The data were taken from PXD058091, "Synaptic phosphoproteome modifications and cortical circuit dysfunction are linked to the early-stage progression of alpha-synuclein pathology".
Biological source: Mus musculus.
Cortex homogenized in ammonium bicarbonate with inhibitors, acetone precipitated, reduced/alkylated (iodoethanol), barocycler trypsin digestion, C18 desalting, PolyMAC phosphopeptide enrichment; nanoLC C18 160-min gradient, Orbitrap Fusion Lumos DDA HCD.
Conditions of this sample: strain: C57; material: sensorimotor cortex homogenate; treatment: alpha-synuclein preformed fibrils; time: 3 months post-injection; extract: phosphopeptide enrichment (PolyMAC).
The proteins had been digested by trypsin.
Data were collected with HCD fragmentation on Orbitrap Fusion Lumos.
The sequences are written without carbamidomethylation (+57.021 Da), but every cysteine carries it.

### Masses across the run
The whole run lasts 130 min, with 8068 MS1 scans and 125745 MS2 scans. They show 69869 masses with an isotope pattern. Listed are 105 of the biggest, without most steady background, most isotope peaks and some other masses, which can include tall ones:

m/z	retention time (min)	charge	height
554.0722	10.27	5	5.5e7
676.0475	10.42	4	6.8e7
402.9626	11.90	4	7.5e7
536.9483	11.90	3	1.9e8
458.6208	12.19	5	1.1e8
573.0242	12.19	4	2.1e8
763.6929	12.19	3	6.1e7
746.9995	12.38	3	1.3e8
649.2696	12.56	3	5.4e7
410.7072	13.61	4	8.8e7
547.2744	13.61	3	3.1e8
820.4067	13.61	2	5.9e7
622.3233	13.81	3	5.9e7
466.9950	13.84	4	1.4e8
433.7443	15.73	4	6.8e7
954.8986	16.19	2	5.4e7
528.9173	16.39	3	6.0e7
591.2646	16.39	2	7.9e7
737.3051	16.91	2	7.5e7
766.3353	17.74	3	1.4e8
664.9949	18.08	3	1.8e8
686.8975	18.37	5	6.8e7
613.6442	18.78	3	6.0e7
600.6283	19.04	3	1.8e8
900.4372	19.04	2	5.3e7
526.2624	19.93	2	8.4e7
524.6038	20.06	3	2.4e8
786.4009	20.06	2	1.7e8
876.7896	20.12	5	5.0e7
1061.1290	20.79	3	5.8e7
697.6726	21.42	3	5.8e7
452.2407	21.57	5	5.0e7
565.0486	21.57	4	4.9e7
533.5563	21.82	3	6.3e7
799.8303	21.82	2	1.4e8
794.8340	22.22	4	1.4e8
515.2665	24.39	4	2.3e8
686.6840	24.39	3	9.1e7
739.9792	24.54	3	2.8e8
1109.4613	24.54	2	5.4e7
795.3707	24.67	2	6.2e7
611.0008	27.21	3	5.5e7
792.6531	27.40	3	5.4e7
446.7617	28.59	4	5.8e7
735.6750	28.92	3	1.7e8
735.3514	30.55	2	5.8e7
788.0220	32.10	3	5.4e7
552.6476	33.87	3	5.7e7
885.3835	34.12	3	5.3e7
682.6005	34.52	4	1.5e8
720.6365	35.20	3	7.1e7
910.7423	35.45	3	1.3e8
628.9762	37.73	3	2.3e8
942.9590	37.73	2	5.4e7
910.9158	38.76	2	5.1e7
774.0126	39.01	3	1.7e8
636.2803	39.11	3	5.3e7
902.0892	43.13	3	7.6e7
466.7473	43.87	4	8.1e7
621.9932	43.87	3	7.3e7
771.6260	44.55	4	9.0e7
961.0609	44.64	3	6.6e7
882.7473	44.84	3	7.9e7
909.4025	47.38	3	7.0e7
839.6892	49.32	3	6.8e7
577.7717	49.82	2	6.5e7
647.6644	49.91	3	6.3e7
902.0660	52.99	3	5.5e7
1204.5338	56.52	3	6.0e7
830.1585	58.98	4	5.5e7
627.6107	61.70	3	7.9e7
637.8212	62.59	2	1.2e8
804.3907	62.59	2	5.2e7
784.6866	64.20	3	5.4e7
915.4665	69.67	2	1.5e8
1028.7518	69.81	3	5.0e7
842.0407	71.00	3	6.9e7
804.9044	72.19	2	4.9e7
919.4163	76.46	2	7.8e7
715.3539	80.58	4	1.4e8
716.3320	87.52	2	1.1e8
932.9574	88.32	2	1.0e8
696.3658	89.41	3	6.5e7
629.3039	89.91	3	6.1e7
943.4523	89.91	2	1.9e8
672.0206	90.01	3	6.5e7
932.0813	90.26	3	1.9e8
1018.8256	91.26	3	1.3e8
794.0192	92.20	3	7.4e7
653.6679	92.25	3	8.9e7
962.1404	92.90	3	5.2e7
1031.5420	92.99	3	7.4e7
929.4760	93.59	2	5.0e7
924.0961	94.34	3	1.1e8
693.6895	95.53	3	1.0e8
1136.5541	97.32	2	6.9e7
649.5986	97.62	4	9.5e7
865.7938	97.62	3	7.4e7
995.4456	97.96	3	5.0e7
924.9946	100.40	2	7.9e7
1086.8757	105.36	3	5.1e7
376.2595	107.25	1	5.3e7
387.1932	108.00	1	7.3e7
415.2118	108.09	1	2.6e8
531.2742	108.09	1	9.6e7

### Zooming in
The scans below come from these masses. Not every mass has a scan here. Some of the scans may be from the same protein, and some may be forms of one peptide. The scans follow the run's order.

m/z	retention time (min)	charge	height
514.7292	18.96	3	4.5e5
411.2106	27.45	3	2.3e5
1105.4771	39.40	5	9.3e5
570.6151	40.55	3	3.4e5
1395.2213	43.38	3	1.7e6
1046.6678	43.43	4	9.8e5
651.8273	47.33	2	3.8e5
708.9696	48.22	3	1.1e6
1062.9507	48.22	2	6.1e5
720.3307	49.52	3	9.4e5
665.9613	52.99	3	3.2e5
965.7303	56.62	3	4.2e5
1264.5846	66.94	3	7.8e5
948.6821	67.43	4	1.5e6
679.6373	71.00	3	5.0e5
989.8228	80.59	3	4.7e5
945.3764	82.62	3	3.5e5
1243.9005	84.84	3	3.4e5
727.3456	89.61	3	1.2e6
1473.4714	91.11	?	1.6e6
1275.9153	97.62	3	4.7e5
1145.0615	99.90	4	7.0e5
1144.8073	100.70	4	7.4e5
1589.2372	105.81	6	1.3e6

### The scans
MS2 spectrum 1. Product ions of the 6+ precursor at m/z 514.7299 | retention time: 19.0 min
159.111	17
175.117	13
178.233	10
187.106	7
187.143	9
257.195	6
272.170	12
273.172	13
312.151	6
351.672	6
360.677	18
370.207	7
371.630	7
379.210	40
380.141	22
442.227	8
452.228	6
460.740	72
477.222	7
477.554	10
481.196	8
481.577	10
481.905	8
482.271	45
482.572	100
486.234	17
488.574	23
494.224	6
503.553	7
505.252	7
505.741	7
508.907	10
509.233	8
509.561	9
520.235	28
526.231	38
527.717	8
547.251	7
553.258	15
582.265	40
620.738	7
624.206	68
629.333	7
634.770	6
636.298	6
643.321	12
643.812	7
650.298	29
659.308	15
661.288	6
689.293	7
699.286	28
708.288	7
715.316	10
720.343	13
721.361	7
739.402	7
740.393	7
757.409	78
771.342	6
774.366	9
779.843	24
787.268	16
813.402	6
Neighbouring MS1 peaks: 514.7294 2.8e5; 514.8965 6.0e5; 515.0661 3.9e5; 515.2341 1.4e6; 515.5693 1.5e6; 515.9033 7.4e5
Ion assignments: 175.117: y1, 486.234: y4, 312.151: y5^2, 720.343: y6, 360.677: y6^2, 715.316: y12^2, 477.222: y12^3, 779.843: y13^2, 520.235: y13^3, 553.258: y14^3, 582.265: y15^3, 659.308: b6, 527.717: b9^2, 620.738: b11^2, 351.672: y6-H2O^2, 771.342: y13-NH3^2, 477.554: y12^3 isotope
Top candidate: SASQERS(ph)LDEGVSVEGEKEHEPHSSHR, toss-up, 55%; S(ph)ASQERSLDEGVSVEGEKEHEPHSSHR, long shot, 20%; SAS(ph)QERSLDEGVSVEGEKEHEPHSSHR, long shot, 15%
Localization is not certain.
Source protein: Voltage-dependent R-type calcium channel subunit alpha-1E (Cacna1e, Q61290)

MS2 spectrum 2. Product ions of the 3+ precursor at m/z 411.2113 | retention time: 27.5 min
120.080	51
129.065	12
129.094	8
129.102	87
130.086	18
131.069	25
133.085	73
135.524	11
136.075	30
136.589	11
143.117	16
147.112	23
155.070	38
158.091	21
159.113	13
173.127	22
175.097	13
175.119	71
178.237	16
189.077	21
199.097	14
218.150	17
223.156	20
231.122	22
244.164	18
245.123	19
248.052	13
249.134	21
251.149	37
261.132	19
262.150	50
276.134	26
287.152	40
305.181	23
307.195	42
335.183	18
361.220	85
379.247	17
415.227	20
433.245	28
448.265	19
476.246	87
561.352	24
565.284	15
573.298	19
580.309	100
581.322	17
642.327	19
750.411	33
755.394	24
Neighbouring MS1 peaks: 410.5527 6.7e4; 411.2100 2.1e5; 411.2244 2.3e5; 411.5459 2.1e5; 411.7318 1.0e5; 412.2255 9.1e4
Ion assignments: 175.119: y1, 262.150: y2, 361.220: y3, 476.246: y4, 573.298: y5, 287.152: y5^2, 379.247: b3, 158.091: y1-NH3, 245.123: y2-NH3, 642.327: y6-H3PO4, 755.394: y7-H3PO4, 249.134: b2-NH3, 561.352: b5-H3PO4
Top candidate: KHLLS(ph)PDVSR, near certain, 99%
Source protein: Voltage-dependent R-type calcium channel subunit alpha-1E (Cacna1e, Q61290)

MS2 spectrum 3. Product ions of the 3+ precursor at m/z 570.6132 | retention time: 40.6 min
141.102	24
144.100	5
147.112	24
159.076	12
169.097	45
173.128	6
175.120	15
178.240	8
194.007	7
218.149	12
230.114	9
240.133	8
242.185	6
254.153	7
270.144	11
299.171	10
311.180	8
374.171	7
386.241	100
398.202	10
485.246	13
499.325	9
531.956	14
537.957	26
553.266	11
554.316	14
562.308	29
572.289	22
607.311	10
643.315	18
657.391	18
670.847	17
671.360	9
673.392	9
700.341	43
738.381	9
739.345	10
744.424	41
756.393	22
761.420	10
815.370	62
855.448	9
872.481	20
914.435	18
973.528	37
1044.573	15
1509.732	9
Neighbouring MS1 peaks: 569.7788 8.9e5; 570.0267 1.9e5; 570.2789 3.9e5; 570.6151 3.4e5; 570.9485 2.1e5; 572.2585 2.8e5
Ion assignments: 175.120: y1, 485.246: y3, 572.289: y4, 643.315: y5, 700.341: y6, 815.370: y7, 914.435: y8, 159.076: b2, 670.847: y12-H3PO4^2, 254.153: b3-H2O, 537.957: precursor-H3PO4^3
Top candidate: ASIKS(ph)TKVDGASYFR, likely, 65%; ASIKST(ph)KVDGASYFR, long shot, 30%
Localization is not certain.
Source protein: Voltage-dependent R-type calcium channel subunit alpha-1E (Cacna1e, Q61290)

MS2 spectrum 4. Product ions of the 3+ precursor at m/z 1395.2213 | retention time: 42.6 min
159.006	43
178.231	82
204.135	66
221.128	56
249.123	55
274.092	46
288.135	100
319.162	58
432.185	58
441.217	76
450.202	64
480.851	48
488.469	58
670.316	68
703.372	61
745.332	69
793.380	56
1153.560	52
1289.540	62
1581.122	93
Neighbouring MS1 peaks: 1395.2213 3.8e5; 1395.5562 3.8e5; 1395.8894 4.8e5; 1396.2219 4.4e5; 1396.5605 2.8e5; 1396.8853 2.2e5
Ion assignments: -
Top candidate: unknown

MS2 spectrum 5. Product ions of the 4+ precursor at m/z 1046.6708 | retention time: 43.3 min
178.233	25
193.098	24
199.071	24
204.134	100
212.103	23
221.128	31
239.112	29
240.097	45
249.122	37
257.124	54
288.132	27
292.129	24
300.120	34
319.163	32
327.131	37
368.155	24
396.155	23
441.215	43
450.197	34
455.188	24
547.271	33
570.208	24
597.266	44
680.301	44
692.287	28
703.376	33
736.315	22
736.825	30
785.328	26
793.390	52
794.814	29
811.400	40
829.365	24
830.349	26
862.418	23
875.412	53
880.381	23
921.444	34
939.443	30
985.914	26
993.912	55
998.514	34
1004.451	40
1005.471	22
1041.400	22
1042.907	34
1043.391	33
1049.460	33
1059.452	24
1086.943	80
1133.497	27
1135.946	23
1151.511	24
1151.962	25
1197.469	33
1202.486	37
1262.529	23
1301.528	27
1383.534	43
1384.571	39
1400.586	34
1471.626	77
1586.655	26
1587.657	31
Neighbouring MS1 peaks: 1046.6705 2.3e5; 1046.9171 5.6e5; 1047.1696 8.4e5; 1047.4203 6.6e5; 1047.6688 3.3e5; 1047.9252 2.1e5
Ion assignments: 204.134: y2, 319.163: y3, 547.271: y5, 703.376: y6, 875.412: y8, 1004.451: y9, 1133.497: y10, 1262.529: y11, 249.122: b2, 597.266: b5, 811.400: b7, 939.443: b8, 1042.907: y20-H3PO4^2, 1135.946: y22-H3PO4^2, 288.132: b3-H2O, 680.301: b6-H2O, 793.390: b7-H2O, 921.444: b8-H2O, 221.128: a2, 450.197: internal TGYQ
Top candidate: FTGYQTIQQQSSSETEGEGGNT(ph)ADAS(ph)SEEEGDRVEDGK, long shot, 20%; FTGYQTIQQQSSSETEGEGGNT(ph)ADASS(ph)EEEGDRVEDGK, long shot, 15%; FTGYQTIQQQSSSETEGEGGNTADAS(ph)S(ph)EEEGDRVEDGK, long shot, 10%
Localization is not certain.
Source protein: Hepatoma-derived growth factor-related protein 3 (Hdgfl3, Q9JMG7), if the peptide is right

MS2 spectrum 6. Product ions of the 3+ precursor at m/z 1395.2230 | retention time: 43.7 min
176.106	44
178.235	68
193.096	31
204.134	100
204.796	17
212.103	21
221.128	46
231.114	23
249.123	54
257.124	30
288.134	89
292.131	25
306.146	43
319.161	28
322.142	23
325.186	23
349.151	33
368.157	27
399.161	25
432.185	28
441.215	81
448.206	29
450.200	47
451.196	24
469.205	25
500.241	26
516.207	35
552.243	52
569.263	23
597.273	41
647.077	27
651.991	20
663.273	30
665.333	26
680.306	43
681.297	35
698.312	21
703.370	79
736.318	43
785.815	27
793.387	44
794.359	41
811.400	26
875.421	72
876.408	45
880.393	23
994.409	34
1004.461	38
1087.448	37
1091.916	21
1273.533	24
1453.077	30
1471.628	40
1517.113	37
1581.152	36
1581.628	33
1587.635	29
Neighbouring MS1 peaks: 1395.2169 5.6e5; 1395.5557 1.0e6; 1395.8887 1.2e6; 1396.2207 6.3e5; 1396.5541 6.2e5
Ion assignments: 204.134: y2, 319.161: y3, 448.206: y4, 703.370: y6, 875.421: y8, 1004.461: y9, 1587.635: y14, 249.123: b2, 306.146: b3, 469.205: b4, 597.273: b5, 698.312: b6, 811.400: b7, 231.114: b2-H2O, 288.134: b3-H2O, 451.196: b4-H2O, 680.306: b6-H2O, 681.297: b6-NH3, 793.387: b7-H2O, 794.359: b7-NH3, 221.128: a2, 441.215: a4, 257.124: internal QQ, 292.131: internal YQ, 322.142: internal TGY, 349.151: internal GYQ, 450.200: internal TGYQ
Top candidate: FTGYQTIQQQS(ph)SSETEGEGGNTADASS(ph)EEEGDRVEDGK, long shot, 10%; FTGYQTIQQQSSS(ph)ETEGEGGNTADASS(ph)EEEGDRVEDGK, long shot, 10%; FTGYQTIQQQSS(ph)SETEGEGGNTADASS(ph)EEEGDRVEDGK, long shot, 5%; FTGYQTIQQQS(ph)SSETEGEGGNTADAS(ph)SEEEGDRVEDGK, long shot, 5%
Localization is not certain.
Source protein: Hepatoma-derived growth factor-related protein 3 (Hdgfl3, Q9JMG7), if the peptide is right

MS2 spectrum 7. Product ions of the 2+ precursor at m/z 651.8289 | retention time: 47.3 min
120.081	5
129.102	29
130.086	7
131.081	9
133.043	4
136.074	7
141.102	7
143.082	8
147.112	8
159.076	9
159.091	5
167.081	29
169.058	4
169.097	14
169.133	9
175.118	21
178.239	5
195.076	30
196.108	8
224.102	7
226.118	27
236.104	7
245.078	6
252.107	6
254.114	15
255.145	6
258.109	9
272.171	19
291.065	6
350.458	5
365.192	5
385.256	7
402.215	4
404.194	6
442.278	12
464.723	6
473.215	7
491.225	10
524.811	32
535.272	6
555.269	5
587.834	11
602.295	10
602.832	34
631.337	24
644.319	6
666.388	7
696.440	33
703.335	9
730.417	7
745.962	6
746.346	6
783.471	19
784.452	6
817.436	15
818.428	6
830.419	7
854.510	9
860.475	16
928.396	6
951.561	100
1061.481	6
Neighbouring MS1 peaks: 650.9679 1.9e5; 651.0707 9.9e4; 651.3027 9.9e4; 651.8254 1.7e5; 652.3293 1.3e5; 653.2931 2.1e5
Ion assignments: 175.118: y1, 272.171: y2, 385.256: y3, 696.440: y6, 783.471: y7, 854.510: y8, 951.561: y9, 524.811: y10^2, 255.145: y2-NH3, 254.114: b3-H3PO4, 602.832: precursor-H3PO4^2
Top candidate: SS(ph)PPASPTIIPR, very likely, 85%; S(ph)SPPASPTIIPR, long shot, 15%
Localization is not certain.
Source protein: Mitogen-activated protein kinase kinase kinase 9 (Map3k9, Q3U1V8)

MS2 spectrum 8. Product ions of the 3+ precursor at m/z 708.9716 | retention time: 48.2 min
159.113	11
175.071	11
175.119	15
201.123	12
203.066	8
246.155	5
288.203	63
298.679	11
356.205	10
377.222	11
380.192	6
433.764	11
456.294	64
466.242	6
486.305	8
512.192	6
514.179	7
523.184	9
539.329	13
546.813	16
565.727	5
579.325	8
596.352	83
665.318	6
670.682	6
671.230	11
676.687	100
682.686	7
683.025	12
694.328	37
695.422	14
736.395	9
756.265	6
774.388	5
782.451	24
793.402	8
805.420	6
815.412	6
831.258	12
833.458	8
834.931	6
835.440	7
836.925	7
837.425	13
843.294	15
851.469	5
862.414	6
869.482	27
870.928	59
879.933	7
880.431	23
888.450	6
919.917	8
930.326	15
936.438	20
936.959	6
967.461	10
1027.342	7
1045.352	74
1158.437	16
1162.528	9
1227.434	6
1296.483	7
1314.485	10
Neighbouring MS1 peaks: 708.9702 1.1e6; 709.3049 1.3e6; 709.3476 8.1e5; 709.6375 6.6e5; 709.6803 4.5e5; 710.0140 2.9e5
Ion assignments: 175.119: y1, 246.155: y2, 456.294: y4, 694.328: y6, 793.402: y7, 880.431: y8, 967.461: y9, 203.066: b2, 671.230: b6, 831.258: b7, 930.326: b8, 1045.352: b9, 523.184: b9^2, 1158.437: b10, 539.329: y5-H3PO4, 596.352: y6-H3PO4, 298.679: y6-H3PO4^2, 695.422: y7-H3PO4, 782.451: y8-H3PO4, 862.414: y8-H2O, 869.482: y9-H3PO4, 1027.342: b9-H2O, 514.179: b9-H2O^2, 1314.485: b12-H2O, 175.071: a2, 201.123: internal IS, 512.192: internal HCVD
Top candidate: DSSDEHCVDISSVGT(ph)PLAR, near certain, 99%
Source protein: Voltage-dependent R-type calcium channel subunit alpha-1E (Cacna1e, Q61290)

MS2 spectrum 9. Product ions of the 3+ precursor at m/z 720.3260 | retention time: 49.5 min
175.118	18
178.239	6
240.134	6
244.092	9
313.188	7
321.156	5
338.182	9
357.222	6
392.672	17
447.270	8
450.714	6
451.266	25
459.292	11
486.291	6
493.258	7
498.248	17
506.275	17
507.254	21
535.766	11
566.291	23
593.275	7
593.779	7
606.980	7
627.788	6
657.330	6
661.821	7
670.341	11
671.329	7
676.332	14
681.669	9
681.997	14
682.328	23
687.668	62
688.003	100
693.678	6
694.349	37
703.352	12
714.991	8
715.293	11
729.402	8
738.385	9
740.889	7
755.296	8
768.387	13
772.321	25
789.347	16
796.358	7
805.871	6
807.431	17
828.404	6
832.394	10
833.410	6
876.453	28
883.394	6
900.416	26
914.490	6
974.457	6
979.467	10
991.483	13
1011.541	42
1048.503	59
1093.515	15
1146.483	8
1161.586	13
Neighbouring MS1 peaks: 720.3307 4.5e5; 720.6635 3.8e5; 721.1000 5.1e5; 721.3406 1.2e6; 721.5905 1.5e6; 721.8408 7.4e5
Ion assignments: 175.118: y1, 338.182: y2, 451.266: y3, 566.291: y4, 694.349: y5, 807.431: y6, 1146.483: y9, 244.092: b2, 772.321: b6, 900.416: b7, 450.714: b7^2, 507.254: b8^2, 535.766: b9^2, 593.275: b10^2, 321.156: y2-NH3, 676.332: y5-H2O, 876.453: y7-H3PO4, 991.483: y8-H3PO4, 1048.503: y9-H3PO4, 1161.586: y10-H3PO4, 755.296: b6-NH3, 883.394: b7-NH3, 498.248: b8-H2O^2, 627.788: b11-H3PO4^2, 805.871: b14-H3PO4^2, 687.668: precursor-H3PO4^3, 593.779: b10^2 isotope, 688.003: precursor-H3PO4^3 isotope
Top candidate: NENREEKLGDS(ph)LQDLYR, very likely, 90%
Source protein: Connector enhancer of kinase suppressor of ras 2 (Cnksr2, Q80YA9)

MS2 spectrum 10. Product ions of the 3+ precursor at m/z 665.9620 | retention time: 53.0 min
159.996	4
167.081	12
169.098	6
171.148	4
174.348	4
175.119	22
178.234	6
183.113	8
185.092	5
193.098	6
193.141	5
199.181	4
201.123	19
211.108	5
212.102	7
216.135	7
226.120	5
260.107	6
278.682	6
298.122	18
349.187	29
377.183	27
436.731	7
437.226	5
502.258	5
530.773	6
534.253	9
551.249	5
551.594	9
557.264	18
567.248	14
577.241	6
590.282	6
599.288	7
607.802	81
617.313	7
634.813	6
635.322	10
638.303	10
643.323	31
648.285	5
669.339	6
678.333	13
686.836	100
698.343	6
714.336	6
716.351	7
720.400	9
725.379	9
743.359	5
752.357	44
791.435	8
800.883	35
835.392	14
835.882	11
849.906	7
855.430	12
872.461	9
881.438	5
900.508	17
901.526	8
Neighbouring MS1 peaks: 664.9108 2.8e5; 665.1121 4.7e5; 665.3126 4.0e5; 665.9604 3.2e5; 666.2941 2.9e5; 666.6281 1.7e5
Ion assignments: 175.119: y1, 872.461: y7, 436.731: y7^2, 502.258: y8^2, 607.802: y10^2, 643.323: y11^2, 686.836: y12^2, 752.357: y13^2, 800.883: y14^2, 855.430: y7-NH3, 599.288: y10-NH3^2, 634.813: y11-NH3^2, 835.392: y15-H3PO4^2, 211.108: b2-H2O, 201.123: a2, 167.081: internal PS-H2O, 169.098: internal AP, 185.092: internal PS, 212.102: internal PN, 698.343: internal PSIERD
Top candidate: EVS(ph)PMSAPNMPSIERDR, near certain, 99%
Source protein: Voltage-dependent R-type calcium channel subunit alpha-1E (Cacna1e, Q61290)

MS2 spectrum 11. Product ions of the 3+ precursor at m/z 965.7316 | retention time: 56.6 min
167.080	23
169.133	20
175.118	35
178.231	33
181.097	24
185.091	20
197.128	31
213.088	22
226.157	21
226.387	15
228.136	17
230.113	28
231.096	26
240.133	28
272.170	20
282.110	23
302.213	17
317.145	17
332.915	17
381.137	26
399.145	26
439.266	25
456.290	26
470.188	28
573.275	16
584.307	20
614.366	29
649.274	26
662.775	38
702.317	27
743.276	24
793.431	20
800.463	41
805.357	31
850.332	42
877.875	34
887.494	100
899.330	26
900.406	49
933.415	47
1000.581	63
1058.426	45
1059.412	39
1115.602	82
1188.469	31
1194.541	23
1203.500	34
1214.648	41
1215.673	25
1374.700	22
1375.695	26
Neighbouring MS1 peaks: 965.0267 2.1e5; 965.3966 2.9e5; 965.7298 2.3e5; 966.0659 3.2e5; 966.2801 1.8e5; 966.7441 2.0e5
Ion assignments: 175.118: y1, 456.290: y4, 614.366: y6, 800.463: y8, 887.494: y9, 1000.581: y10, 1115.602: y11, 1374.700: y13, 231.096: b2, 805.357: b7, 439.266: y4-NH3, 213.088: b2-H2O, 1375.695: y13 isotope
Top candidate: TEAMTRDS(ph)S(ph)DEHCVDISSVGTPLAR isolated at M+1, toss-up, 55%; TEAMT(ph)RDS(ph)SDEHCVDISSVGTPLAR isolated at M+1, long shot, 10%; TEAMT(ph)RDSS(ph)DEHCVDISSVGTPLAR isolated at M+1, long shot, 10%; T(ph)EAMTRDSS(ph)DEHCVDISSVGTPLAR isolated at M+1, long shot, 5%
Localization is not certain.
Source protein: Voltage-dependent R-type calcium channel subunit alpha-1E (Cacna1e, Q61290), if the peptide is right

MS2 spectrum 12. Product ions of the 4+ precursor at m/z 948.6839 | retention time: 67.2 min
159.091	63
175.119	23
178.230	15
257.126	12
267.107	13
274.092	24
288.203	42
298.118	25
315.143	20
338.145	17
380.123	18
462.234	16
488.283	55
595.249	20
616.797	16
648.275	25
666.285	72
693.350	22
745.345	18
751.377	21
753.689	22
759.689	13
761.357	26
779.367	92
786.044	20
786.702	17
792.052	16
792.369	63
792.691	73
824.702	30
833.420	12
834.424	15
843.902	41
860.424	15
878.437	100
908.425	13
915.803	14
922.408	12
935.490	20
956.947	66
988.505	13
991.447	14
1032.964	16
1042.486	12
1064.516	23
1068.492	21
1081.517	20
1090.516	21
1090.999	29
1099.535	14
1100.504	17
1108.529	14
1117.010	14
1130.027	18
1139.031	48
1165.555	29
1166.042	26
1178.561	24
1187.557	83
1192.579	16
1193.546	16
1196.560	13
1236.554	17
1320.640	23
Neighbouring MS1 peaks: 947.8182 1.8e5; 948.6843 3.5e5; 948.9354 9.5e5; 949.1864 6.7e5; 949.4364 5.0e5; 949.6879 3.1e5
Ion assignments: 175.119: y1, 288.203: y2, 488.283: y4, 988.505: y8, 616.797: y10^2, 843.902: y14^2, 908.425: y15^2, 956.947: y16^2, 1236.554: y21^2, 824.702: y21^3, 267.107: b2, 338.145: b3, 595.249: b5, 666.285: b6, 779.367: b7, 878.437: b8, 1064.516: b9, 1192.579: b10, 1320.640: b11, 991.447: y17-H3PO4^2, 1090.516: y19-H3PO4^2, 1139.031: y20-H3PO4^2, 1187.557: y21-H3PO4^2, 648.275: b6-H2O, 761.357: b7-H2O, 860.424: b8-H2O, 751.377: a7, 257.126: internal QQ, 315.143: internal WQ, 159.091: immonium W
Top candidate: EHAQEAIVWQQPPPTS(ph)PEPLEDEDRQTDAELR, very likely, 95%
Source protein: Protein phosphatase 1 regulatory subunit 16A (Ppp1r16a, Q923M0)

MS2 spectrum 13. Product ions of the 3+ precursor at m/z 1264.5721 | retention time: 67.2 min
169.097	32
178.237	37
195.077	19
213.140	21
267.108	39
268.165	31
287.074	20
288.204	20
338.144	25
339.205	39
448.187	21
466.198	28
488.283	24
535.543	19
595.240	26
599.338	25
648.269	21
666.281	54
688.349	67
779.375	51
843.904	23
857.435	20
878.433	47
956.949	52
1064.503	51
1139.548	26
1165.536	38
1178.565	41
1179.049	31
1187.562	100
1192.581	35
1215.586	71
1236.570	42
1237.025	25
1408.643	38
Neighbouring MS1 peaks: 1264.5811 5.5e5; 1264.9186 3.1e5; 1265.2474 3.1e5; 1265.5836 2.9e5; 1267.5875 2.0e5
The same neutral mass as scan 12, in a different charge state and at about the same time. The peaks in common include that scan's b8, b9, b10, y2, y4, y14^2, y16^2 and y21^2.
Ion assignments: 288.204: y2, 488.283: y4, 843.904: y14^2, 956.949: y16^2, 1236.570: y21^2, 267.108: b2, 338.144: b3, 466.198: b4, 595.240: b5, 666.281: b6, 779.375: b7, 878.433: b8, 1064.503: b9, 1192.581: b10, 1187.562: y21-H3PO4^2, 1408.643: y24-H3PO4^2, 448.187: b4-H2O, 648.269: b6-H2O
Top candidate: EHAQEAIVWQQPPPTS(ph)PEPLEDEDRQTDAELR, likely, 80%; EHAQEAIVWQQPPPT(ph)SPEPLEDEDRQTDAELR, long shot, 10%
Localization is not certain.
Source protein: Protein phosphatase 1 regulatory subunit 16A (Ppp1r16a, Q923M0)

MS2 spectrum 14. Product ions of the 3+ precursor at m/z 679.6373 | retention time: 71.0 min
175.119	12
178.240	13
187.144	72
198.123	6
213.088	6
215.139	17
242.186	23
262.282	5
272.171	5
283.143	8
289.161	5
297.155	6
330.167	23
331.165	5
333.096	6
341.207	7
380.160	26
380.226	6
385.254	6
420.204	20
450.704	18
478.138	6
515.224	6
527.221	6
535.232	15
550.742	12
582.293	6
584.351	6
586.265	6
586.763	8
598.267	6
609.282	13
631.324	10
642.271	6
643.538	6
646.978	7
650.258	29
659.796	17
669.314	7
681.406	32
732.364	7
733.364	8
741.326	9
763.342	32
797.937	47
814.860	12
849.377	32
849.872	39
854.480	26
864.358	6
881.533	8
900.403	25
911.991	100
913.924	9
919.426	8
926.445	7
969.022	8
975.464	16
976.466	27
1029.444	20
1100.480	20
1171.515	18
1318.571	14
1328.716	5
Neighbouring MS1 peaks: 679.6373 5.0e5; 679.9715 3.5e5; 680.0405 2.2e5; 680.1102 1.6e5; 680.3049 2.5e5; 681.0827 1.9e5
Ion assignments: 175.119: y1, 289.161: y2, 420.204: y3, 535.232: y4, 650.258: y5, 763.342: y6, 900.403: y7, 450.704: y7^2, 1029.444: y8, 515.224: y8^2, 1100.480: y9, 550.742: y9^2, 1171.515: y10, 586.265: y10^2, 1318.571: y11, 659.796: y11^2, 741.326: y12^2, 814.860: y13^2, 242.186: b2, 849.377: y14-H3PO4^2, 646.978: precursor-H3PO4^3, 478.138: internal S(ph)FY, 586.763: y10^2 isotope, 849.872: y14-H3PO4^2 isotope
Top candidate: IKS(ph)FYFAAEHLDDMNR, near certain, 99%
Source protein: Connector enhancer of kinase suppressor of ras 2 (Cnksr2, Q80YA9)

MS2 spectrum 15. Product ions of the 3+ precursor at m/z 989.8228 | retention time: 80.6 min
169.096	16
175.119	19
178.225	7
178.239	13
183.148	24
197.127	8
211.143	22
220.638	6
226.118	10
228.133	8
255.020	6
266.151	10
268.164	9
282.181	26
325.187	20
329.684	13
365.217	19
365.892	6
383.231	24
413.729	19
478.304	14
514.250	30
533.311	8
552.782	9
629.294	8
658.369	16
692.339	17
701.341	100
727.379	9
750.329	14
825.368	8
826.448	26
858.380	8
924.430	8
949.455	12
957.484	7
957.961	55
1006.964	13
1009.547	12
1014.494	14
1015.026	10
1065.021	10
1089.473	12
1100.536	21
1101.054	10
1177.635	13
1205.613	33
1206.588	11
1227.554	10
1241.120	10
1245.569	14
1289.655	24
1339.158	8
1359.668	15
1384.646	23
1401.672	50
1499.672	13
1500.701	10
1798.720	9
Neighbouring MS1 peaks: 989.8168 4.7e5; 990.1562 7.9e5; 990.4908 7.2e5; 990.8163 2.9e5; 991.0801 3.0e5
Ion assignments: 175.119: y1, 658.369: y5, 329.684: y5^2, 825.368: y6, 924.430: y7, 1499.672: y12, 750.329: y12^2, 1006.964: y17^2, 727.379: y6-H3PO4, 826.448: y7-H3PO4, 413.729: y7-H3PO4^2, 552.782: y9-H3PO4^2, 1401.672: y12-H3PO4, 701.341: y12-H3PO4^2, 957.961: y17-H3PO4^2, 1014.494: y18-H3PO4^2, 1065.021: y19-H3PO4^2, 1100.536: y20-H3PO4^2, 1205.613: y22-H3PO4^2, 1241.120: y23-H3PO4^2, 1289.655: y24-H3PO4^2, 169.096: internal PA, 183.148: internal PL-CO, 211.143: internal PL, 266.151: internal PAP, 282.181: internal APL, 383.231: internal PLAT, 514.250: internal PSTLD
Top candidate: YKPAPLATLPSTLDPAEYDVS(ph)PETRR, near certain, 98%
Source protein: NADH dehydrogenase [ubiquinone] 1 beta subcomplex subunit 4 (Ndufb4, Q9CQC7)

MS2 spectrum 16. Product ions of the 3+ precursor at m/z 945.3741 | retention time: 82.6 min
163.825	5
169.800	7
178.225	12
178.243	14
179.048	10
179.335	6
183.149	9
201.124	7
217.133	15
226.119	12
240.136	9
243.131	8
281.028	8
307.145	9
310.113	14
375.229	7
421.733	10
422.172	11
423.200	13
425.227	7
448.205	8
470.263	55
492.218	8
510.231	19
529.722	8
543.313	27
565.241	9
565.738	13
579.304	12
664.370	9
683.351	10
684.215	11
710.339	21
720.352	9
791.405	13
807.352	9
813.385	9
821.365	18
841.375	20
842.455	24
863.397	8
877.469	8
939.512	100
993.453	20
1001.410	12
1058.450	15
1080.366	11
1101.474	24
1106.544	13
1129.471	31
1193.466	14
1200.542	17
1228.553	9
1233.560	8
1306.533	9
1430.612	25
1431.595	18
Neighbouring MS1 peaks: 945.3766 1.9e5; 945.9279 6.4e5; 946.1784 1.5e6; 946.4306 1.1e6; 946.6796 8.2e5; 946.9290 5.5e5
Ion assignments: 179.048: y1, 307.145: y2, 422.172: y3, 425.227: b5, 579.304: b7, 710.339: b8, 841.375: b9, 1001.410: b10, 1058.450: b11, 529.722: b11^2, 1129.471: b12, 565.241: b12^2, 1228.553: b13, 1430.612: b15, 1080.366: y9-H3PO4, 1193.466: y10-H3PO4, 1306.533: y11-H3PO4, 863.397: b18-H3PO4^2, 813.385: a9, 1101.474: a12, 1200.542: a13
Top candidate: RGGPGPGMMCGAVSDLLS(ph)DTEEDDKC, likely, 65%; RGGPGPGMMCGAVSDLLSDT(ph)EEDDKC, long shot, 35%
Localization is not certain.
Source protein: a variant or close relative of Voltage-dependent R-type calcium channel subunit alpha-1E (Cacna1e, Q61290)

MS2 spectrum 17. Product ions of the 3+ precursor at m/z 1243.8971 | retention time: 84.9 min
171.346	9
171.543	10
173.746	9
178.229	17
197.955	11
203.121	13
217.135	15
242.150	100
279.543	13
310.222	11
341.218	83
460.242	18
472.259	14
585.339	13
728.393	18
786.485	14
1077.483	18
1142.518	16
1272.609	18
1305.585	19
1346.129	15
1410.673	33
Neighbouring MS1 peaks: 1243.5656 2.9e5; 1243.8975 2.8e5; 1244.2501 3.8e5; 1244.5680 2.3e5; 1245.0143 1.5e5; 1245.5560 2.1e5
Ion assignments: 242.150: b2, 341.218: b3, 472.259: b4, 585.339: b5
Top candidate: LQVMIQPS(ph)EDIVRPEN(deam)GPEQPQAGS(ph)SASKEAYI, long shot, 30%
Source protein: Sodium- and chloride-dependent GABA transporter 1 (Slc6a1, P31648), if the peptide is right

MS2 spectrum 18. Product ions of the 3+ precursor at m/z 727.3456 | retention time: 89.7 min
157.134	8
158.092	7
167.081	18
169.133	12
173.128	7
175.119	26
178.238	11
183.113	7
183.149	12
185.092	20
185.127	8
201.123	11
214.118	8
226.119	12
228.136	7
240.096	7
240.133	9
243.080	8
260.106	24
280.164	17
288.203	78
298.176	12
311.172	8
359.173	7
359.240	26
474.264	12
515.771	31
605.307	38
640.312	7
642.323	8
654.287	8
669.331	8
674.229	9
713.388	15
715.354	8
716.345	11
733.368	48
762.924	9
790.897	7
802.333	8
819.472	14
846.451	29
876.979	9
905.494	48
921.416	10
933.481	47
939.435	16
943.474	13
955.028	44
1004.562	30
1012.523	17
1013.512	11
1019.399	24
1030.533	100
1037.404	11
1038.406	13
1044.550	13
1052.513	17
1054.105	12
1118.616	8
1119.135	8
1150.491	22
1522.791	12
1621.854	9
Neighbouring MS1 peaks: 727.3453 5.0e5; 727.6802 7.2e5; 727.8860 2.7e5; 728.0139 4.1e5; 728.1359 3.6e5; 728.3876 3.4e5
Ion assignments: 175.119: y1, 288.203: y2, 359.240: y3, 474.264: y4, 605.307: y5, 733.368: y6, 846.451: y7, 933.481: y8, 1030.533: y9, 515.771: y9^2, 674.229: b6, 1037.404: b9, 1150.491: b10, 158.092: y1-NH3, 715.354: y6-H2O, 716.345: y6-NH3, 1012.523: y9-H2O, 1013.512: y9-NH3, 939.435: b9-H3PO4, 1019.399: b9-H2O, 1052.513: b10-H3PO4, 157.134: internal AL-CO, 167.081: internal PS-H2O, 173.128: internal SL-CO, 183.113: internal SL-H2O, 185.092: internal PS, 185.127: internal AL, 201.123: internal SL, 260.106: internal QM, 280.164: internal LPS-H2O, 298.176: internal LPS, 669.331: internal PAHYSL, 1038.406: b9 isotope
Top candidate: SNS(ph)PAHYSLLPSLQMDALR, likely, 75%; S(ph)NSPAHYSLLPSLQMDALR, long shot, 20%
Localization is not certain.
Source protein: Connector enhancer of kinase suppressor of ras 2 (Cnksr2, Q80YA9)

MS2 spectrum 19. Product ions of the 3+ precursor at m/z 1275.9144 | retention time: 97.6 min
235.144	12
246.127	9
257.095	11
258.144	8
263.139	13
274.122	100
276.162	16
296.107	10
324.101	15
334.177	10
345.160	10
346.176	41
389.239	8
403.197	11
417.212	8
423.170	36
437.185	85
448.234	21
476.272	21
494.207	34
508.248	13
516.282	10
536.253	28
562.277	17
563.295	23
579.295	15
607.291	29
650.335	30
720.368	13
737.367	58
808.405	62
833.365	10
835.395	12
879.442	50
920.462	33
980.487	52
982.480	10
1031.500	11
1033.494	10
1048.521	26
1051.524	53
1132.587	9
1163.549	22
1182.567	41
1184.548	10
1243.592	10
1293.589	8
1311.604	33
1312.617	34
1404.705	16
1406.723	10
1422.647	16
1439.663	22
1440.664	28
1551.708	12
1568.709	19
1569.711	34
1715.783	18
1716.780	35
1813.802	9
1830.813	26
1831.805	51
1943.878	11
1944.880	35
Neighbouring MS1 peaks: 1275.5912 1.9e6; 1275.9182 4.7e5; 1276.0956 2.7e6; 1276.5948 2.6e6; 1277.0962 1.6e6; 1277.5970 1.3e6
Ion assignments: 448.234: y3, 920.462: y7, 1048.521: y8, 1163.549: y9, 1031.500: y8-NH3, 879.442: y14-H2O^2
Top candidate: S(ph)KDEEADSDNYEVLFNLEELKLDQPFIDCIR isolated at M+1, toss-up, 50%; SKDEEADSDNY(ph)EVLFNLEELKLDQPFIDCIR isolated at M+1, long shot, 5%
Localization is not certain.
Source protein: Prolyl endopeptidase-like (Prepl, Q8C167), if the peptide is right

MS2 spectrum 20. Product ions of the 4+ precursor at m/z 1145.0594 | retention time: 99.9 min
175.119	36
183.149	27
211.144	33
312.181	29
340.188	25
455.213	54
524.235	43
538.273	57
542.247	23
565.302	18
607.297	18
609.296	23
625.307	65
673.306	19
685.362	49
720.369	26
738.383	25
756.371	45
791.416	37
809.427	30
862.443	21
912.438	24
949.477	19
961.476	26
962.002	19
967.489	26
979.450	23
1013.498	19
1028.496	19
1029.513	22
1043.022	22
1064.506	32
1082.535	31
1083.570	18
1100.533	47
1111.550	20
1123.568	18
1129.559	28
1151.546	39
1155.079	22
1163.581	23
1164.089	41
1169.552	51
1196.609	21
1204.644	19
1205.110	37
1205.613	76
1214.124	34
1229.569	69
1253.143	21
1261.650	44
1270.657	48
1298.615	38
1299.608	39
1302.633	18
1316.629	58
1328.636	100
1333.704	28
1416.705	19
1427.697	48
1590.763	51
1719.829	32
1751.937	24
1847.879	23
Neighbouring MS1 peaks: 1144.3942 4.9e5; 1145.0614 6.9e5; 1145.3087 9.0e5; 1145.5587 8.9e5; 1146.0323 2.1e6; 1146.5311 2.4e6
Ion assignments: 175.119: y1, 312.181: y2, 538.273: y4, 625.307: y5, 738.383: y6, 809.427: y7, 967.489: y9, 1082.535: y10, 1169.552: y11, 1316.629: y12, 673.306: b5, 1028.496: b8, 1129.559: b9, 961.476: b17^2, 1043.022: b18^2, 1163.581: b20^2, 1214.124: b21^2, 1270.657: b22^2, 607.297: y5-H2O, 720.369: y6-H2O, 791.416: y7-H2O, 862.443: y8-H2O, 949.477: y9-H2O, 1064.506: y10-H2O, 1151.546: y11-H2O, 1298.615: y12-H2O, 1299.608: y12-NH3, 1111.550: b9-H2O, 1155.079: b20-NH3^2, 1205.110: b21-H2O^2, 1205.613: b21-NH3^2, 1261.650: b22-H2O^2, 183.149: internal PL-CO, 211.144: internal PL, 340.188: internal PLE, 455.213: internal PLED, 1164.089: b20^2 isotope
Top candidate: RSWQDLIETPLTSSGLHYLQTLPLEDS(ph)VFSDSAAISPEHR isolated at M+1, toss-up, 55%; RSWQDLIETPLTSSGLHYLQTLPLEDSVFSDS(ph)AAISPEHR isolated at M+1, long shot, 10%; RSWQDLIETPLTSSGLHYLQT(ph)LPLEDSVFSDSAAISPEHR isolated at M+1, long shot, 10%
Localization is not certain.
Source protein: Connector enhancer of kinase suppressor of ras 2 (Cnksr2, Q80YA9), if the peptide is right

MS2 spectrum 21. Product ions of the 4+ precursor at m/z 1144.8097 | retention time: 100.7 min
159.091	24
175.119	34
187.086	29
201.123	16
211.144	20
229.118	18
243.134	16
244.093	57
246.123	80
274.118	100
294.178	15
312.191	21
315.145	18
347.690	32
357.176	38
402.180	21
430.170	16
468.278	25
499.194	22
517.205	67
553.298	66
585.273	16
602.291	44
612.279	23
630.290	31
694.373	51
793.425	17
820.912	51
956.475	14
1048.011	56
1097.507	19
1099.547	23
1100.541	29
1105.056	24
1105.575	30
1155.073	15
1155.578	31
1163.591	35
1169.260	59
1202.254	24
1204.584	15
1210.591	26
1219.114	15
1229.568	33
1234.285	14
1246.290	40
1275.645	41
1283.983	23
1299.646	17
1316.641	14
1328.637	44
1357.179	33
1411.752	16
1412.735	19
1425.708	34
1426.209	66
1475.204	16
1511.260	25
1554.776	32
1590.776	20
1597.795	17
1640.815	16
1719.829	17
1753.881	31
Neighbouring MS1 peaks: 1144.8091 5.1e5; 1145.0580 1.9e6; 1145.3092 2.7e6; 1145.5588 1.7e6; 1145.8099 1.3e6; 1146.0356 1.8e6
Ion assignments: 175.119: y1, 468.278: y3, 694.373: y5, 347.690: y5^2, 602.291: y10^2, 274.118: b2, 402.180: b3, 517.205: b4, 630.290: b5, 1105.575: y10-H3PO4, 553.298: y10-H3PO4^2, 1640.815: y15-H3PO4, 820.912: y15-H3PO4^2, 1048.011: y19-H3PO4^2, 1155.073: y21-H3PO4^2, 1219.114: y22-H3PO4^2, 1275.645: y23-H3PO4^2, 1357.179: y24-H3PO4^2, 1425.708: y25-H3PO4^2, 1597.795: y29-H3PO4^2, 499.194: b4-H2O, 612.279: b5-H2O, 956.475: b17-NH3^2, 246.123: a2, 201.123: internal DL-CO, 211.144: internal PL, 229.118: internal DL, 243.134: internal IE, 244.093: internal QD, 312.191: internal TPL, 315.145: internal WQ, 357.176: internal QDL, 430.170: internal WQD, 159.091: immonium W, 1155.578: y21-H3PO4^2 isotope, 1426.209: y25-H3PO4^2 isotope
Top candidate: SWQDLIETPLTSSGLHYLQTLPLEDSVFSDSAAIS(ph)PEHRR, toss-up, 60%; SWQDLIETPLTSSGLHYLQTLPLEDSVFSDS(ph)AAISPEHRR, long shot, 25%
Localization is not certain.
Source protein: Connector enhancer of kinase suppressor of ras 2 (Cnksr2, Q80YA9)

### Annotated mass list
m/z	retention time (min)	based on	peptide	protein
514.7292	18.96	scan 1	SASQERS(ph)LDEGVSVEGEKEHEPHSSHR (site uncertain)	Cacna1e
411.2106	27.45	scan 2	KHLLS(ph)PDVSR	Cacna1e
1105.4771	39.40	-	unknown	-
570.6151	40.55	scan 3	ASIKS(ph)TKVDGASYFR (site uncertain)	Cacna1e
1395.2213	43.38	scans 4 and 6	FTGYQTIQQQS(ph)SSETEGEGGNTADASS(ph)EEEGDRVEDGK (only a guess)	Hdgfl3, if the peptide is right
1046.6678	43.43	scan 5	FTGYQTIQQQSSSETEGEGGNT(ph)ADAS(ph)SEEEGDRVEDGK (only a guess)	Hdgfl3, if the peptide is right
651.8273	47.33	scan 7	SS(ph)PPASPTIIPR (site uncertain)	Map3k9
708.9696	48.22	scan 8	DSSDEHCVDISSVGT(ph)PLAR	Cacna1e
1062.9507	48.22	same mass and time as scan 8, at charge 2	DSSDEHCVDISSVGT(ph)PLAR	Cacna1e
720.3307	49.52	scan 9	NENREEKLGDS(ph)LQDLYR	Cnksr2
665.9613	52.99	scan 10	EVS(ph)PMSAPNMPSIERDR	Cacna1e
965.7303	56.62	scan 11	TEAMTRDS(ph)S(ph)DEHCVDISSVGTPLAR isolated at M+1 (uncertain)	Cacna1e, if the peptide is right
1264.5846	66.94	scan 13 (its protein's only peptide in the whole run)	EHAQEAIVWQQPPPTS(ph)PEPLEDEDRQTDAELR (site uncertain)	Ppp1r16a (rests on one peptide)
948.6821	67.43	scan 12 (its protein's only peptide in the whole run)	EHAQEAIVWQQPPPTS(ph)PEPLEDEDRQTDAELR	Ppp1r16a (rests on one peptide)
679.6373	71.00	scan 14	IKS(ph)FYFAAEHLDDMNR	Cnksr2
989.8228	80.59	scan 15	YKPAPLATLPSTLDPAEYDVS(ph)PETRR	Ndufb4
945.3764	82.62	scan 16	RGGPGPGMMCGAVSDLLS(ph)DTEEDDKC (site uncertain)	a variant or close relative of Cacna1e
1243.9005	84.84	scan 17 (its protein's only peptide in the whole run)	LQVMIQPS(ph)EDIVRPEN(deam)GPEQPQAGS(ph)SASKEAYI (only a guess)	Slc6a1, if the peptide is right (rests on one peptide)
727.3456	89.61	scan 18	SNS(ph)PAHYSLLPSLQMDALR (site uncertain)	Cnksr2
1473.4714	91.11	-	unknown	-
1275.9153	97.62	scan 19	S(ph)KDEEADSDNYEVLFNLEELKLDQPFIDCIR isolated at M+1 (uncertain)	Prepl, if the peptide is right
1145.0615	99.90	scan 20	RSWQDLIETPLTSSGLHYLQTLPLEDS(ph)VFSDSAAISPEHR isolated at M+1 (uncertain)	Cnksr2, if the peptide is right
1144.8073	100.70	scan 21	SWQDLIETPLTSSGLHYLQTLPLEDSVFSDSAAIS(ph)PEHRR (site uncertain)	Cnksr2
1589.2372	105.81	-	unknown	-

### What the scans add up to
- Scans 1, 2, 3, 8, 10 and 16: 6 peptides of Voltage-dependent R-type calcium channel subunit alpha-1E (Cacna1e, Q61290) or of its close relatives. Scan 11 may belong here too.
- Scans 9, 14, 18 and 21: 4 peptides of Connector enhancer of kinase suppressor of ras 2 (Cnksr2, Q80YA9). These scans cover residues 503-521, 644-659, 767-806 and 896-912 of its 1032 residues. Scan 20 may belong here too.